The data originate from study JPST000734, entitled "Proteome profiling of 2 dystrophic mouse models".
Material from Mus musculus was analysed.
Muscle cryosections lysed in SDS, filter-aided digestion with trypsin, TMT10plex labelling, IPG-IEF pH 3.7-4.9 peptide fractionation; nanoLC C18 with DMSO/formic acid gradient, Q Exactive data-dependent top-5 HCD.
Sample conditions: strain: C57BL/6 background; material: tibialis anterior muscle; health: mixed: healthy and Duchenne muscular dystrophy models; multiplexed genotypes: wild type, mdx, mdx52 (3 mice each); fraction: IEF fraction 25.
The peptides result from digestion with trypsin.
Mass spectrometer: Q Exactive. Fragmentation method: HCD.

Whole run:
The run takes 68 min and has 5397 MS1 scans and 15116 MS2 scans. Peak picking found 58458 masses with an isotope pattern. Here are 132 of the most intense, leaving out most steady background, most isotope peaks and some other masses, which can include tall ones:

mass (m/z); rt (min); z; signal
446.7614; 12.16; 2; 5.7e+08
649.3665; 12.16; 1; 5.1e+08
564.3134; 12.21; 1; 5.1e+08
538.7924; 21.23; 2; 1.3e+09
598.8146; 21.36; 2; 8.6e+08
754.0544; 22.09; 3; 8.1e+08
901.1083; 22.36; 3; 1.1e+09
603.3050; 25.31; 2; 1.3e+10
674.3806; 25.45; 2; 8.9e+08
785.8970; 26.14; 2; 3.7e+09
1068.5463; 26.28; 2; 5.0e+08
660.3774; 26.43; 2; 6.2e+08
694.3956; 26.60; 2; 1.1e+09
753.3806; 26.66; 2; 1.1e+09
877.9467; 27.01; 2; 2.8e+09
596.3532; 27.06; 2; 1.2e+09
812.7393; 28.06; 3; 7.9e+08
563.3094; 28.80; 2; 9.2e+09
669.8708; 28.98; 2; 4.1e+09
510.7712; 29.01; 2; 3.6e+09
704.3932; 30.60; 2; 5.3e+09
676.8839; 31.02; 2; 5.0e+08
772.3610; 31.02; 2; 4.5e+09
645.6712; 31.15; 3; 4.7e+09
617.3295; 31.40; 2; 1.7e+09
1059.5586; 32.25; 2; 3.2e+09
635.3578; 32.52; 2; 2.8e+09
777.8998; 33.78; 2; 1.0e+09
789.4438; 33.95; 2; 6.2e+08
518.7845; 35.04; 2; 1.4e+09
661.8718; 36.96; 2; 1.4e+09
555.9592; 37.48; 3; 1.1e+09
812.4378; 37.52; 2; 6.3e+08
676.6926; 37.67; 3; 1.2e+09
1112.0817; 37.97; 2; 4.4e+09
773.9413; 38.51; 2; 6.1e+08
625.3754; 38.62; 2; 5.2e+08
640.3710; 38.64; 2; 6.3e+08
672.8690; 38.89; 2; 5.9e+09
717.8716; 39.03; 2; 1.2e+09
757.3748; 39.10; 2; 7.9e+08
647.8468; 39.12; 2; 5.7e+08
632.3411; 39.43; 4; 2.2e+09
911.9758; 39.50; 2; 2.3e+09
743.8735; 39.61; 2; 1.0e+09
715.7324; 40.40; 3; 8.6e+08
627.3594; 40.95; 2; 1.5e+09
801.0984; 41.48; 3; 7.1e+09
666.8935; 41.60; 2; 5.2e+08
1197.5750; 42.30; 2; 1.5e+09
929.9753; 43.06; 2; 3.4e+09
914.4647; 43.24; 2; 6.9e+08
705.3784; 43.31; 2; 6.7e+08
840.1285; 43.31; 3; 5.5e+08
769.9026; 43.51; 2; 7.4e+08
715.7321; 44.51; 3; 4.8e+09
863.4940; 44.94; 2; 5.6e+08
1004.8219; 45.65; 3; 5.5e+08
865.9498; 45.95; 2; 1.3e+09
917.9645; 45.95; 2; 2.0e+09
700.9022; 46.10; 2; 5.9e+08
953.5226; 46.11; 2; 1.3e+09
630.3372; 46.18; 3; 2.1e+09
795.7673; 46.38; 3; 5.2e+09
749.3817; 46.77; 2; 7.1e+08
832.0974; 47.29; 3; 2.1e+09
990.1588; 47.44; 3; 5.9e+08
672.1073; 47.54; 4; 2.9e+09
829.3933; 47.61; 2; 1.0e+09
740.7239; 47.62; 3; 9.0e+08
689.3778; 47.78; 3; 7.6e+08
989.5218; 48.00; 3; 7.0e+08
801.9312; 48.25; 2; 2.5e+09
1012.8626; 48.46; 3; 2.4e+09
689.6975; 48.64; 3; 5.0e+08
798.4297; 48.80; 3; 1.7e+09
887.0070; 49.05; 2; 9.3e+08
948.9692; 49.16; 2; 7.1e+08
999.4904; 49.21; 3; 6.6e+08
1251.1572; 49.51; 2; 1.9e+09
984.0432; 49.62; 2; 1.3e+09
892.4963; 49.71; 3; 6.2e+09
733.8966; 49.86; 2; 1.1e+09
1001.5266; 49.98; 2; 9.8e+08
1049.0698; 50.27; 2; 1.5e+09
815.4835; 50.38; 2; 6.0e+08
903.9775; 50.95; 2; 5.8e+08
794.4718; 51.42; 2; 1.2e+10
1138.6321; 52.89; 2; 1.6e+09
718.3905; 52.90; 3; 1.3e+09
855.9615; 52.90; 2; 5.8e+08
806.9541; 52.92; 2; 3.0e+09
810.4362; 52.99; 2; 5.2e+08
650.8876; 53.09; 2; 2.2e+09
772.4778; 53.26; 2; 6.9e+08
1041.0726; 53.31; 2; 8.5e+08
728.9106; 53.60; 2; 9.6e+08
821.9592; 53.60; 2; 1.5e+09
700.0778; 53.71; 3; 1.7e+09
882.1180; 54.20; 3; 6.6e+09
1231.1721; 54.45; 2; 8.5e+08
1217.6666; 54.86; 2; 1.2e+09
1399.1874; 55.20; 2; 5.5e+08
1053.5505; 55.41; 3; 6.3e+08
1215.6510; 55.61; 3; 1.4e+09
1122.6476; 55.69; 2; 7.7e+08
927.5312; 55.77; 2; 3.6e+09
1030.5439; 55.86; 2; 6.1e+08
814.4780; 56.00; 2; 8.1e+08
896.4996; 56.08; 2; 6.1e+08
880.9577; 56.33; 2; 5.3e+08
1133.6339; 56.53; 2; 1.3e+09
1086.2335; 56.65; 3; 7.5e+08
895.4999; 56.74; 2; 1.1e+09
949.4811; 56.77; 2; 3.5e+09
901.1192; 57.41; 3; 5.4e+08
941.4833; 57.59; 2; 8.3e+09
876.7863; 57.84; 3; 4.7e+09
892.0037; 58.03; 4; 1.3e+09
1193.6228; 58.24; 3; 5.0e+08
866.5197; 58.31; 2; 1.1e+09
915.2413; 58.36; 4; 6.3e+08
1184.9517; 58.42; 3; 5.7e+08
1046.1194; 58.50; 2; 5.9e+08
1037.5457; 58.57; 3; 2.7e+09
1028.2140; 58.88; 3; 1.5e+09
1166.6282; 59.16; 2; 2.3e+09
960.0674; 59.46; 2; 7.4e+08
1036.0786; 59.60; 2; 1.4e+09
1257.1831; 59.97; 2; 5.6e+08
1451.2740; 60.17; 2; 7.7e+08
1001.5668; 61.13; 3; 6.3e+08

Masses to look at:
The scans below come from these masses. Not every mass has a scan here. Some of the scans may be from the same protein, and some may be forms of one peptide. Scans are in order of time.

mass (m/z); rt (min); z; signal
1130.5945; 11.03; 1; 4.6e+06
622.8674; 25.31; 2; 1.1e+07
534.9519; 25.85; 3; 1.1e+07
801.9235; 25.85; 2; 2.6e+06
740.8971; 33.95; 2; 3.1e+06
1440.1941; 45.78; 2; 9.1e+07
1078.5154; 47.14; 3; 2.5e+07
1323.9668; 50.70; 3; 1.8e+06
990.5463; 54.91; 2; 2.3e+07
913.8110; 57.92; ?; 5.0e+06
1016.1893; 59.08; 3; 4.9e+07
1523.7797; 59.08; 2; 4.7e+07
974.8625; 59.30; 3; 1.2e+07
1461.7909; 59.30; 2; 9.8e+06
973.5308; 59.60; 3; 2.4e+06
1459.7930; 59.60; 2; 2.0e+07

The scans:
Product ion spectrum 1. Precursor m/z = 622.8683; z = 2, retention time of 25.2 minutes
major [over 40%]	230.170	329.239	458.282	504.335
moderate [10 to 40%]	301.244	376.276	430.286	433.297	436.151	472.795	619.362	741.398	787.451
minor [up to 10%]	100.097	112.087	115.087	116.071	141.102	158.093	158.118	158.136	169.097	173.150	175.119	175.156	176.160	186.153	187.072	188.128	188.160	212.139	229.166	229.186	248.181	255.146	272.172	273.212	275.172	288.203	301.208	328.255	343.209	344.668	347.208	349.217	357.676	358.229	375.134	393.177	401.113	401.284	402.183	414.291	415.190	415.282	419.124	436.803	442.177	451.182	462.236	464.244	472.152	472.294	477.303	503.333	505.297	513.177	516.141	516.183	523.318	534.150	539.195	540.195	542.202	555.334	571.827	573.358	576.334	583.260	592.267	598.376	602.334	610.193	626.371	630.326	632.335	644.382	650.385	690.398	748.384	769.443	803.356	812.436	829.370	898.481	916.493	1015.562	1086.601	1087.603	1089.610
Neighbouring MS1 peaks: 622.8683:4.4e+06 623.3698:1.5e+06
Proposed sequence: [TMT6plex]-VEPAN[Deamidated]AGK[TMT6plex]
Probability correct: 99%
Other possibilities: none found
Source protein: Titin (Ttn, A2ASS6)
Peak annotations: 141.102 internal PA-CO, 169.097 internal PA, 187.072 internal AN[Deamidated], 230.170 whole tag, 301.244 a1, 329.239 b1, 376.276 y1, 430.286 a2, 433.297 y2, 458.282 b2, 504.335 y3, 555.334 b3, 598.376 a4, 602.334 y4-NH3, 619.362 y4, 626.371 b4, 690.398 y5, 741.398 b5, 787.451 y6, 812.436 b6, 898.481 y7-H2O, 916.493 y7

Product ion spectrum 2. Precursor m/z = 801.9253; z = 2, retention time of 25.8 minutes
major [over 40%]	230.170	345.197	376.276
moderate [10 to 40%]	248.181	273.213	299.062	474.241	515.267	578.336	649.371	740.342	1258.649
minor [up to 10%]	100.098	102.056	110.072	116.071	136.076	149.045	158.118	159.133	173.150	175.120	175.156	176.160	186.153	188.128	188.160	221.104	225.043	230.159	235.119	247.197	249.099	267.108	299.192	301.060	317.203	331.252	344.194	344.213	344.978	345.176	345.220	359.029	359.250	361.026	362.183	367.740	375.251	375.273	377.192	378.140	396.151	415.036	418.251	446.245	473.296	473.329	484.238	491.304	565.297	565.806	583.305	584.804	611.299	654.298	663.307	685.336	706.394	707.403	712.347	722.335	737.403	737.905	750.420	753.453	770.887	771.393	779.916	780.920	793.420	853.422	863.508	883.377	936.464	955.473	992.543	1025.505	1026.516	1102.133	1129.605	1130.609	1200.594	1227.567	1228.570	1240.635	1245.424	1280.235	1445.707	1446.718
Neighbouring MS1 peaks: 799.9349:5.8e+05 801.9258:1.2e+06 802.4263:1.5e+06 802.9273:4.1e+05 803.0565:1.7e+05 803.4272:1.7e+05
Proposed sequence: [TMT6plex]-N[Deamidated]EHELTASDK[TMT6plex]
Probability correct: 99%
Other possibilities: none found
Source protein: Titin (Ttn, A2ASS6)
Peak annotations: 102.056 imm. E, 110.072 imm. H, 230.170 whole tag, 249.099 internal EH-H2O, 267.108 internal EH, 317.203 a1, 345.197 b1, 359.250 y1-NH3, 376.276 y1, 378.140 internal EHE-H2O, 396.151 internal EHE, 446.245 a2, 473.296 y2-H2O, 474.241 b2, 491.304 y2, 578.336 y3, 583.305 a3, 611.299 b3, 649.371 y4, 712.347 a4, 722.335 b4-H2O, 740.342 b4, 750.420 y5, 853.422 b5, 863.508 y6, 936.464 b6-H2O, 992.543 y7, 1025.505 b7, 1129.605 y8, 1130.609 y8 iso1, 1227.567 b9, 1240.635 y9-H2O, 1258.649 y9

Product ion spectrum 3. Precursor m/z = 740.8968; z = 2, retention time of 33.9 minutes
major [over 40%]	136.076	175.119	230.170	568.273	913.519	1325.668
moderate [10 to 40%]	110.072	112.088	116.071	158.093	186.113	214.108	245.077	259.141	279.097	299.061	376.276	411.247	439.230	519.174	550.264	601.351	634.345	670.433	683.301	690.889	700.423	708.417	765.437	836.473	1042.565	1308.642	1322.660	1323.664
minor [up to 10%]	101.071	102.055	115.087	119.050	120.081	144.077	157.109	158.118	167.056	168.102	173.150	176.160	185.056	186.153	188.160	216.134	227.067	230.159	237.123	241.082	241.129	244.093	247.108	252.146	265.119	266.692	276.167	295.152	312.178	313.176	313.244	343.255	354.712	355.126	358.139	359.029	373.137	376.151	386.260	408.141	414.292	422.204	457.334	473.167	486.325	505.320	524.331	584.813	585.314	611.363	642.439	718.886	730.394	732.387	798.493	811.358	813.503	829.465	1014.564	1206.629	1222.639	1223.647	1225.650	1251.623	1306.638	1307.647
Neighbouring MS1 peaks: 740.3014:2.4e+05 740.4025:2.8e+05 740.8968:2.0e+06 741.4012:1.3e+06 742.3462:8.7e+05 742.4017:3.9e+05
Proposed sequence: [TMT6plex]-IVK[Succinyl]QDEYTR
Probability correct: 90%
Other possibilities: none found
Source protein: Titin (Ttn, A2ASS6)
Peak annotations: 101.071 imm. Q, 102.055 imm. E, 112.088 imm. R-NH3, 136.076 imm. Y, 157.109 y1-H2O, 158.093 y1-NH3, 175.119 y1, 230.170 whole tag, 259.141 y2-NH3, 276.167 y2, 343.255 b1, 355.126 internal QDE-H2O, 373.137 internal QDE, 408.141 internal DEY, 422.204 y3-NH3, 439.230 y3, 550.264 y4-H2O, 568.273 y4, 642.439 a3, 670.433 b3, 683.301 y5, 732.387 prec-NH3 2+, 798.493 b4, 811.358 y6, 913.519 b5, 1014.564 a6, 1042.565 b6

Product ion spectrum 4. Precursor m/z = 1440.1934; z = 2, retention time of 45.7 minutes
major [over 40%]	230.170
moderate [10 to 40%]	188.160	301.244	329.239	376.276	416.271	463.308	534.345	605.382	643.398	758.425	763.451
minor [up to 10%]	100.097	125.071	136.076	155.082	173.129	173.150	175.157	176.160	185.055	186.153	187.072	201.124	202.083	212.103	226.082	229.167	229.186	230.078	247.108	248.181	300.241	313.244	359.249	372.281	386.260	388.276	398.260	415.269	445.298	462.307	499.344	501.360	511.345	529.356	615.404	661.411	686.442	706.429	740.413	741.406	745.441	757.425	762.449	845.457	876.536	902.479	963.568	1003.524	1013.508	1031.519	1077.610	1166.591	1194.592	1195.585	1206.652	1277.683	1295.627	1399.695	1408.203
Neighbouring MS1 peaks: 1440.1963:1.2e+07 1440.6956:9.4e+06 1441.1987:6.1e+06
Proposed sequence: [TMT6plex]-VSINDSGEYTC[Carbamidomethyl]M[Oxidation]AENSIGTAASK[TMT6plex]
Probability correct: 99%
Other possibilities: none found
Source protein: Titin (Ttn, A2ASS6)
Peak annotations: 136.076 imm. Y, 173.129 internal SI-CO, 187.072 internal GE, 201.124 internal SI, 202.083 internal NS, 230.078 internal ND, 230.170 whole tag, 301.244 a1, 329.239 b1, 359.249 y1-NH3, 376.276 y1, 388.276 a2, 398.260 b2-H2O, 416.271 b2, 445.298 y2-H2O, 463.308 y2, 501.360 a3, 511.345 b3-H2O, 529.356 b3, 534.345 y3, 605.382 y4, 615.404 a4, 643.398 b4, 706.429 y5, 740.413 b5-H2O, 745.441 y6-H2O, 758.425 b5, 763.451 y6, 845.457 b6, 876.536 y7, 902.479 b7, 963.568 y8, 1003.524 a8, 1013.508 b8-H2O, 1031.519 b8, 1077.610 y9, 1166.591 a9, 1194.592 b9, 1195.585 b9 iso1, 1206.652 y10, 1277.683 y11, 1295.627 b10, 1408.203 prec-CH4SO 2+

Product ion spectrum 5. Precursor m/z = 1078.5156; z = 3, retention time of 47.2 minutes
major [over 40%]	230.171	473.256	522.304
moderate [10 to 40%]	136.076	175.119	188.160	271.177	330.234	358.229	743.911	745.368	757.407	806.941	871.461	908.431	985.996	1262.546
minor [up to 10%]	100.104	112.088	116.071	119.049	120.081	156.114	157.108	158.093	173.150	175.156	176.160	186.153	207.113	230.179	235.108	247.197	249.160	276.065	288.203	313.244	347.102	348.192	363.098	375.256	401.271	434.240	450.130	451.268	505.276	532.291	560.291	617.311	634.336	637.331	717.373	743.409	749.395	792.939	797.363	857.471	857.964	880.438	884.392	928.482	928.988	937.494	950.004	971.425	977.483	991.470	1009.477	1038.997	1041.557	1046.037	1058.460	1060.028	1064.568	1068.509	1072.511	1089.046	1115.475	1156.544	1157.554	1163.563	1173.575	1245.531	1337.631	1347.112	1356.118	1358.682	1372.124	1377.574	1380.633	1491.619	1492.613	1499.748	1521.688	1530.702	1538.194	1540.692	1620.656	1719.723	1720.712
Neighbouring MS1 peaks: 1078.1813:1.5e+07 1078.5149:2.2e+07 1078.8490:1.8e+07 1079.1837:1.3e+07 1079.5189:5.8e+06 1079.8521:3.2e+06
Proposed sequence: [TMT6plex]-QDSGQYTFK[TMT6plex]VENDFGSSSC[Carbamidomethyl]DAYLR at M+1
Probability correct: 99%
Other possibilities: none found
Source protein: Titin (Ttn, A2ASS6)
Peak annotations: 112.088 imm. R-NH3, 120.081 imm. F, 136.076 imm. Y, 157.108 y1-H2O, 158.093 y1-NH3, 175.119 y1, 207.113 internal AY-CO, 230.171 whole tag, 235.108 internal AY, 271.177 y2-NH3, 276.065 internal C[Carbamidomethyl]D, 288.203 y2, 330.234 a1, 347.102 internal C[Carbamidomethyl]DA, 348.192 internal AYL, 358.229 b1, 363.098 internal SC[Carbamidomethyl]D, 434.240 y3-NH3, 450.130 internal SSC[Carbamidomethyl]D, 451.268 y3, 473.256 b2, 505.276 y4-NH3, 522.304 y4, 532.291 a3, 560.291 b3, 617.311 b4, 637.331 y5, 717.373 a5, 745.368 b5, 757.407 b9 2+, 797.363 y6, 806.941 b10 2+, 871.461 b11 2+, 880.438 a6, 884.392 y7, 908.431 b6, 928.482 b12 2+, 928.988 b12 2+ iso1, 971.425 y8, 977.483 b13-NH3 2+, 985.996 b13 2+, 991.470 b7-H2O, 1009.477 b7, 1038.997 y16 2+, 1058.460 y9, 1072.511 prec-NH3 3+, 1115.475 y10, 1156.544 b8, 1157.554 b8 iso1, 1245.531 y11-NH3, 1262.546 y11, 1347.112 b20-H2O 2+, 1356.118 b20 2+, 1372.124 y22-NH3 2+, 1377.574 y12, 1380.633 y22 2+, 1491.619 y13, 1492.613 y13 iso1, 1620.656 y14, 1719.723 y15, 1720.712 y15 iso1

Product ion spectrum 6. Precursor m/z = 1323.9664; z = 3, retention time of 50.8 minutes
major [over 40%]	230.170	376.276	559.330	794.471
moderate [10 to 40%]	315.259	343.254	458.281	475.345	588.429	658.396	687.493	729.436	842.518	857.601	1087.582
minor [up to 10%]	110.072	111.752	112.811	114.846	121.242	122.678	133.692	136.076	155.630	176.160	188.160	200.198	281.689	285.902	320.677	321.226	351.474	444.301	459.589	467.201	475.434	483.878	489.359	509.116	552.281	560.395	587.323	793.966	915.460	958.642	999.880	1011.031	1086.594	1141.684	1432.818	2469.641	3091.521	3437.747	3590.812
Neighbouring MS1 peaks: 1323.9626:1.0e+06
Proposed sequence: [TMT6plex]-LTDVAIEDSGEYMC[Carbamidomethyl]EAQNEAGSDHC[Carbamidomethyl]TGIVIVK[TMT6plex]
Probability correct: 90%
Other possibilities: none found
Source protein: Titin (Ttn, A2ASS6)
Peak annotations: 110.072 imm. H, 136.076 imm. Y, 230.170 whole tag, 315.259 a1, 343.254 b1, 376.276 y1, 444.301 b2, 475.345 y2, 559.330 b3, 588.429 y3, 658.396 b4, 687.493 y4, 729.436 b5, 842.518 b6, 857.601 y6, 958.642 y7, 1086.594 b8

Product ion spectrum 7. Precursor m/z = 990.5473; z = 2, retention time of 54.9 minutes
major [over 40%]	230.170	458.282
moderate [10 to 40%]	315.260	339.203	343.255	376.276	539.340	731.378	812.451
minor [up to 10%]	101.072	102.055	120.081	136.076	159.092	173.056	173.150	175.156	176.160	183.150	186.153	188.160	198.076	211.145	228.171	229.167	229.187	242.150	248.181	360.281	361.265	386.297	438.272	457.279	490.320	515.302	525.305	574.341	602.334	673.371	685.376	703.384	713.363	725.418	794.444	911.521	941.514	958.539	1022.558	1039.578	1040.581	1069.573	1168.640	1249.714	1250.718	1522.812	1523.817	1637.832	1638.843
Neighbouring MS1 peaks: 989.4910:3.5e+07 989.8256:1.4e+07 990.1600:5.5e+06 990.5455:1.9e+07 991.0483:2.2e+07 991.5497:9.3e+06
Proposed sequence: [TMT6plex]-IN[Deamidated]GSEPLQVSWYK[TMT6plex]
Probability correct: 99%
Other possibilities: none found
Source protein: Titin (Ttn, A2ASS6)
Peak annotations: 101.072 imm. Q, 102.055 imm. E, 136.076 imm. Y, 159.092 imm. W, 173.056 internal N[Deamidated]G, 183.150 internal PL-CO, 211.145 internal PL, 230.170 whole tag, 242.150 internal LQ, 315.260 a1, 339.203 internal PLQ, 343.255 b1, 376.276 y1, 438.272 internal PLQV, 458.282 b2, 515.302 b3, 525.305 internal PLQVS, 539.340 y2, 574.341 a4, 602.334 b4, 703.384 a5, 713.363 b5-H2O, 725.418 y3, 731.378 b5, 794.444 y4-H2O, 812.451 y4, 911.521 y5, 941.514 b7, 1022.558 y6-NH3, 1039.578 y6, 1069.573 b8, 1168.640 b9, 1249.714 y8, 1250.718 y8 iso1, 1522.812 y11, 1523.817 y11 iso1, 1637.832 y12, 1638.843 y12 iso1

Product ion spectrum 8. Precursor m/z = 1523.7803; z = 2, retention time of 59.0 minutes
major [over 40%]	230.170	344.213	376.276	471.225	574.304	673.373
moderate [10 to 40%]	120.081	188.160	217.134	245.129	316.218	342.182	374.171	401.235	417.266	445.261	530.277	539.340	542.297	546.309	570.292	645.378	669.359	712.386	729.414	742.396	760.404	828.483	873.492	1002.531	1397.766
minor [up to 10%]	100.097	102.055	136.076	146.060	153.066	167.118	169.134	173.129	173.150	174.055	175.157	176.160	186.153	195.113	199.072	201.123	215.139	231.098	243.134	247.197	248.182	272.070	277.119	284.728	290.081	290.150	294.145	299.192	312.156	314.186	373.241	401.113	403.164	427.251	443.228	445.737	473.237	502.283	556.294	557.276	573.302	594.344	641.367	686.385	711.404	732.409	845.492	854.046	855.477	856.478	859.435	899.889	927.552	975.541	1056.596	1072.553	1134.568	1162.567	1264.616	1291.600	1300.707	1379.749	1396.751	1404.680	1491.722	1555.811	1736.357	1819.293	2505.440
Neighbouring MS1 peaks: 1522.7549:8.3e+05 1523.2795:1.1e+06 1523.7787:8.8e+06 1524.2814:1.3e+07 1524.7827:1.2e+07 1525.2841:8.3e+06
Proposed sequence: [TMT6plex]-NTEVSLEC[Carbamidomethyl]ELSGTPPFEVVW[Trp->Kynurenin]YK[TMT6plex]
Probability correct: 90%
Other possibilities: none found
Source protein: Titin (Ttn, A2ASS6)
Peak annotations: 102.055 imm. E, 120.081 imm. F, 136.076 imm. Y, 167.118 internal PP-CO, 173.129 internal SL-CO, 195.113 internal PP, 201.123 internal SL, 215.139 internal LE-CO, 217.134 internal PF-CO, 230.170 whole tag, 231.098 internal TE, 243.134 internal LE, 245.129 internal PF, 272.070 internal EC[Carbamidomethyl]-H2O, 277.119 internal FE, 290.081 internal EC[Carbamidomethyl], 290.150 internal VW[Trp->Kynurenin], 316.218 a1, 342.182 internal PPF, 344.213 b1, 374.171 internal PFE, 376.276 y1, 403.164 internal LEC[Carbamidomethyl], 417.266 a2, 427.251 b2-H2O, 443.228 internal TPPF, 445.261 b2, 471.225 internal PPFE, 473.237 internal PFEV, 539.340 y2, 546.309 a3, 556.294 b3-H2O, 557.276 b3-NH3, 570.292 internal PPFEV, 574.304 b3, 645.378 a4, 669.359 internal PPFEVV, 673.373 b4, 711.404 y3-H2O, 712.386 y3-NH3, 729.414 y3, 732.409 a5, 742.396 b5-H2O, 760.404 b5, 828.483 y4, 845.492 a6, 855.477 b6-H2O, 856.478 b6-H2O iso1, 873.492 b6, 927.552 y5, 1002.531 b7, 1056.596 y6, 1134.568 a8, 1162.567 b8, 1291.600 b9, 1300.707 y8, 1379.749 y9-H2O, 1397.766 y9, 1404.680 b10, 1491.722 b11

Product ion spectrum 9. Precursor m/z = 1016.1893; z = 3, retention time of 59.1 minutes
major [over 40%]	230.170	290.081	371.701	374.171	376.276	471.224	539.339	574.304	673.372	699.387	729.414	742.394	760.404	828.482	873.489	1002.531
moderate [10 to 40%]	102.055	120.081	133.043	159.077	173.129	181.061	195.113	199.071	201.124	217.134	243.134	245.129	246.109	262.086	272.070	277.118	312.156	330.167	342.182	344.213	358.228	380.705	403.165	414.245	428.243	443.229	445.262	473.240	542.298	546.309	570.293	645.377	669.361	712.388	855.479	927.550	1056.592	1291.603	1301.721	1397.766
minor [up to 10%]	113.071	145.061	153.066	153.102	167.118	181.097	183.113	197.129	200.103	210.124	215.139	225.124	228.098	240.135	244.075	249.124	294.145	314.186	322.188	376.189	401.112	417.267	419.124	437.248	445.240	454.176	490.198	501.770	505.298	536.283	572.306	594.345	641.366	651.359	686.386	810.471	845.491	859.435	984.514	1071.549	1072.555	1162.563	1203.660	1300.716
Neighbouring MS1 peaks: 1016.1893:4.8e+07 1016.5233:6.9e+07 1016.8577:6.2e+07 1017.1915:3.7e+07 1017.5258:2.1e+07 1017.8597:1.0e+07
The same neutral mass as scan 8, at another charge and at about the same time. The peaks in common include that scan's y1, y2, y3, y4, y5, y6, y8 and y9.
Proposed sequence: [TMT6plex]-NTEVSLEC[Carbamidomethyl]ELSGTPPFEVVW[Trp->Kynurenin]YK[TMT6plex]
Probability correct: 90%
Other possibilities: none found
Source protein: Titin (Ttn, A2ASS6)
Peak annotations: 102.055 imm. E, 120.081 imm. F, 133.043 imm. C(cam), 145.061 internal SG, 159.077 internal GT, 167.118 internal PP-CO, 173.129 internal SL-CO, 183.113 internal SL-H2O, 195.113 internal PP, 201.124 internal SL, 215.139 internal LE-CO, 217.134 internal PF-CO, 225.124 internal LE-H2O, 228.098 internal SGT-H2O, 230.170 whole tag, 243.134 internal LE, 245.129 internal PF, 246.109 internal SGT, 249.124 internal FE-CO, 262.086 internal EC[Carbamidomethyl]-CO, 272.070 internal EC[Carbamidomethyl]-H2O, 277.118 internal FE, 290.081 internal EC[Carbamidomethyl], 312.156 internal TEV-H2O, 330.167 internal TEV, 342.182 internal PPF, 344.213 b1, 374.171 internal PFE, 376.189 internal FEV, 376.276 y1, 401.112 internal EC[Carbamidomethyl]E-H2O, 403.165 internal LEC[Carbamidomethyl], 417.267 a2, 419.124 internal EC[Carbamidomethyl]E, 443.229 internal TPPF, 445.262 b2, 471.224 internal PPFE, 473.240 internal PFEV, 490.198 internal SLEC[Carbamidomethyl], 539.339 y2, 546.309 a3, 570.293 internal PPFEV, 572.306 internal PFEVV, 574.304 b3, 645.377 a4, 669.361 internal PPFEVV, 673.372 b4, 699.387 y9 2+, 712.388 y3-NH3, 729.414 y3, 742.394 b5-H2O, 760.404 b5, 810.471 y4-H2O, 828.482 y4, 845.491 a6, 855.479 b6-H2O, 873.489 b6, 927.550 y5, 984.514 b7-H2O, 1002.531 b7, 1056.592 y6, 1162.563 b8, 1203.660 y7, 1291.603 b9, 1300.716 y8, 1301.721 y8 iso1, 1397.766 y9

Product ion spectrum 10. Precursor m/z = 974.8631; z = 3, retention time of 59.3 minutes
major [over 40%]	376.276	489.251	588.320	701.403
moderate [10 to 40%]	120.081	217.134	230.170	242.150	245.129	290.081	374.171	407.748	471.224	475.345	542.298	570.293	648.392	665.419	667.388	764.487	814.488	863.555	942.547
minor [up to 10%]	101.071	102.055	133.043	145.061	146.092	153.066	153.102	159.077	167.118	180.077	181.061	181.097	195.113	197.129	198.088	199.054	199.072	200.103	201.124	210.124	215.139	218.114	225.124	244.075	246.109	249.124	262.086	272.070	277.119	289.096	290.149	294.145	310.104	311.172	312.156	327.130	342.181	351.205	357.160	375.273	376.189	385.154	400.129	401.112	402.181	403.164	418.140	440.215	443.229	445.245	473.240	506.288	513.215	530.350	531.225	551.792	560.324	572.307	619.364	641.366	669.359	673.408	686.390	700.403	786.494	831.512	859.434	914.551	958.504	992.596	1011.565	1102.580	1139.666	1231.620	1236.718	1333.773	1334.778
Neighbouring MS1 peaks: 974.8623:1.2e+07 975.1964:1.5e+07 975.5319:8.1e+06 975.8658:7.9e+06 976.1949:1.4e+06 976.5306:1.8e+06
Proposed sequence: [TMT6plex]-GSDVILQC[Carbamidomethyl]EISGTPPFEVVW[Trp->Kynurenin]VK[TMT6plex]
Probability correct: 90%
Other possibilities: none found
Source protein: Titin (Ttn, A2ASS6)
Peak annotations: 101.071 imm. Q, 102.055 imm. E, 120.081 imm. F, 133.043 imm. C(cam), 145.061 internal SG, 159.077 internal GT, 167.118 internal PP-CO, 195.113 internal PP, 201.124 internal IS, 217.134 internal PF-CO, 230.170 whole tag, 242.150 internal LQ, 245.129 internal PF, 246.109 internal SGT, 249.124 internal FE-CO, 262.086 internal C[Carbamidomethyl]E-CO, 272.070 internal C[Carbamidomethyl]E-H2O, 277.119 internal FE, 289.096 internal QC[Carbamidomethyl], 290.081 internal C[Carbamidomethyl]E, 290.149 internal VW[Trp->Kynurenin], 342.181 internal PPF, 374.171 internal PFE, 376.189 internal FEV, 376.276 y1, 385.154 internal C[Carbamidomethyl]EI-H2O, 400.129 internal QC[Carbamidomethyl]E-H2O, 402.181 internal LQC[Carbamidomethyl], 403.164 internal C[Carbamidomethyl]EI, 418.140 internal QC[Carbamidomethyl]E, 443.229 internal TPPF, 471.224 internal PPFE, 473.240 internal PFEV, 475.345 y2, 489.251 b3, 531.225 internal LQC[Carbamidomethyl]E, 560.324 a4, 570.293 internal PPFEV, 572.307 internal PFEVV, 588.320 b4, 648.392 y3-NH3, 665.419 y3, 667.388 y9 2+, 669.359 internal PPFEVV, 673.408 a5, 701.403 b5, 764.487 y4, 786.494 a6, 814.488 b6, 863.555 y5, 914.551 a7, 942.547 b7, 992.596 y6, 1102.580 b8, 1139.666 y7, 1231.620 b9, 1236.718 y8, 1333.773 y9, 1334.778 y9 iso1

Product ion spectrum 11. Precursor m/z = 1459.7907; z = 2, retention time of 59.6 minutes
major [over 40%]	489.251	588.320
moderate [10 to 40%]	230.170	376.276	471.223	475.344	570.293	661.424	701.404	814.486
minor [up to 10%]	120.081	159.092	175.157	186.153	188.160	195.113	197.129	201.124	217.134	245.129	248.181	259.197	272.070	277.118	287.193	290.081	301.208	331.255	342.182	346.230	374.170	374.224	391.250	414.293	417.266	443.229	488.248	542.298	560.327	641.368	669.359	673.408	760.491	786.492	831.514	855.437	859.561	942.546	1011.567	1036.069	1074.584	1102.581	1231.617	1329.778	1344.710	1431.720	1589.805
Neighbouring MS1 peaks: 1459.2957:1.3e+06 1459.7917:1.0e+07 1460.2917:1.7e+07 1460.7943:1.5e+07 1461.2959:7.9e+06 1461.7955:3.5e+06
Relative to scan 10, this peptide measures about 4.00 Da lighter. Recurring here: scan 10's b4, b5, b6, b7, b8, b9, y1 and y2. Shifted by that mass: scan 10's y3 to 661.424, y4 to 760.491, y5 to 859.561, y9 to 1329.778.
Proposed sequence: [TMT6plex]-GSDVILQC[Carbamidomethyl]EISGTPPFEVVWVK[TMT6plex]
Probability correct: 99%
Other possibilities: none found
Source protein: Titin (Ttn, A2ASS6)
Peak annotations: 120.081 imm. F, 159.092 imm. W, 195.113 internal PP, 201.124 internal IS, 217.134 internal PF-CO, 230.170 whole tag, 245.129 internal PF, 259.197 a1, 272.070 internal C[Carbamidomethyl]E-H2O, 277.118 internal FE, 287.193 b1, 290.081 internal C[Carbamidomethyl]E, 342.182 internal PPF, 346.230 a2, 374.170 internal PFE, 374.224 b2, 376.276 y1, 443.229 internal TPPF, 471.223 internal PPFE, 475.344 y2, 489.251 b3, 560.327 a4, 570.293 internal PPFEV, 588.320 b4, 661.424 y3, 669.359 internal PPFEVV, 673.408 a5, 701.404 b5, 760.491 y4, 786.492 a6, 814.486 b6, 859.561 y5, 942.546 b7, 1074.584 a8, 1102.581 b8, 1231.617 b9, 1329.778 y9, 1344.710 b10, 1589.805 b13

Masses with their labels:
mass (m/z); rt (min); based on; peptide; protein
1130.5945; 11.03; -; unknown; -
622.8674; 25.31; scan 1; [TMT6plex]-VEPAN[Deamidated]AGK[TMT6plex]; Ttn
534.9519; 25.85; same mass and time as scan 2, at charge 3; [TMT6plex]-N[Deamidated]EHELTASDK[TMT6plex]; Ttn
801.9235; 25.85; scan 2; [TMT6plex]-N[Deamidated]EHELTASDK[TMT6plex]; Ttn
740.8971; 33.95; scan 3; [TMT6plex]-IVK[Succinyl]QDEYTR; Ttn
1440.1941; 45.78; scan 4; [TMT6plex]-VSINDSGEYTC[Carbamidomethyl]M[Oxidation]AENSIGTAASK[TMT6plex]; Ttn
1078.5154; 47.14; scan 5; [TMT6plex]-QDSGQYTFK[TMT6plex]VENDFGSSSC[Carbamidomethyl]DAYLR at M+1; Ttn
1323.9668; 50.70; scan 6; [TMT6plex]-LTDVAIEDSGEYMC[Carbamidomethyl]EAQNEAGSDHC[Carbamidomethyl]TGIVIVK[TMT6plex]; Ttn
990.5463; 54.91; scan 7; [TMT6plex]-IN[Deamidated]GSEPLQVSWYK[TMT6plex]; Ttn
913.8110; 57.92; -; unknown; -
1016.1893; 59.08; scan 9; [TMT6plex]-NTEVSLEC[Carbamidomethyl]ELSGTPPFEVVW[Trp->Kynurenin]YK[TMT6plex]; Ttn
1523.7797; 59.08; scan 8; [TMT6plex]-NTEVSLEC[Carbamidomethyl]ELSGTPPFEVVW[Trp->Kynurenin]YK[TMT6plex]; Ttn
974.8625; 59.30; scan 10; [TMT6plex]-GSDVILQC[Carbamidomethyl]EISGTPPFEVVW[Trp->Kynurenin]VK[TMT6plex]; Ttn
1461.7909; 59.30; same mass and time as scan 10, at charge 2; [TMT6plex]-GSDVILQC[Carbamidomethyl]EISGTPPFEVVW[Trp->Kynurenin]VK[TMT6plex]; Ttn
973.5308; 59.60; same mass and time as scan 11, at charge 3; [TMT6plex]-GSDVILQC[Carbamidomethyl]EISGTPPFEVVWVK[TMT6plex]; Ttn
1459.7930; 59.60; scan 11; [TMT6plex]-GSDVILQC[Carbamidomethyl]EISGTPPFEVVWVK[TMT6plex]; Ttn

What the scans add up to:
- Scans 1, 2, 3, 4, 5, 6, 7, 8, 9, 10 and 11: 9 peptides of Titin (Ttn, A2ASS6). These scans cover residues 5247-5278, 6094-6117, 6348-6357, 6419-6440, 6561-6568, 7029-7051, 7360-7381, 8027-8039 and 8204-8212 of its 35213 residues.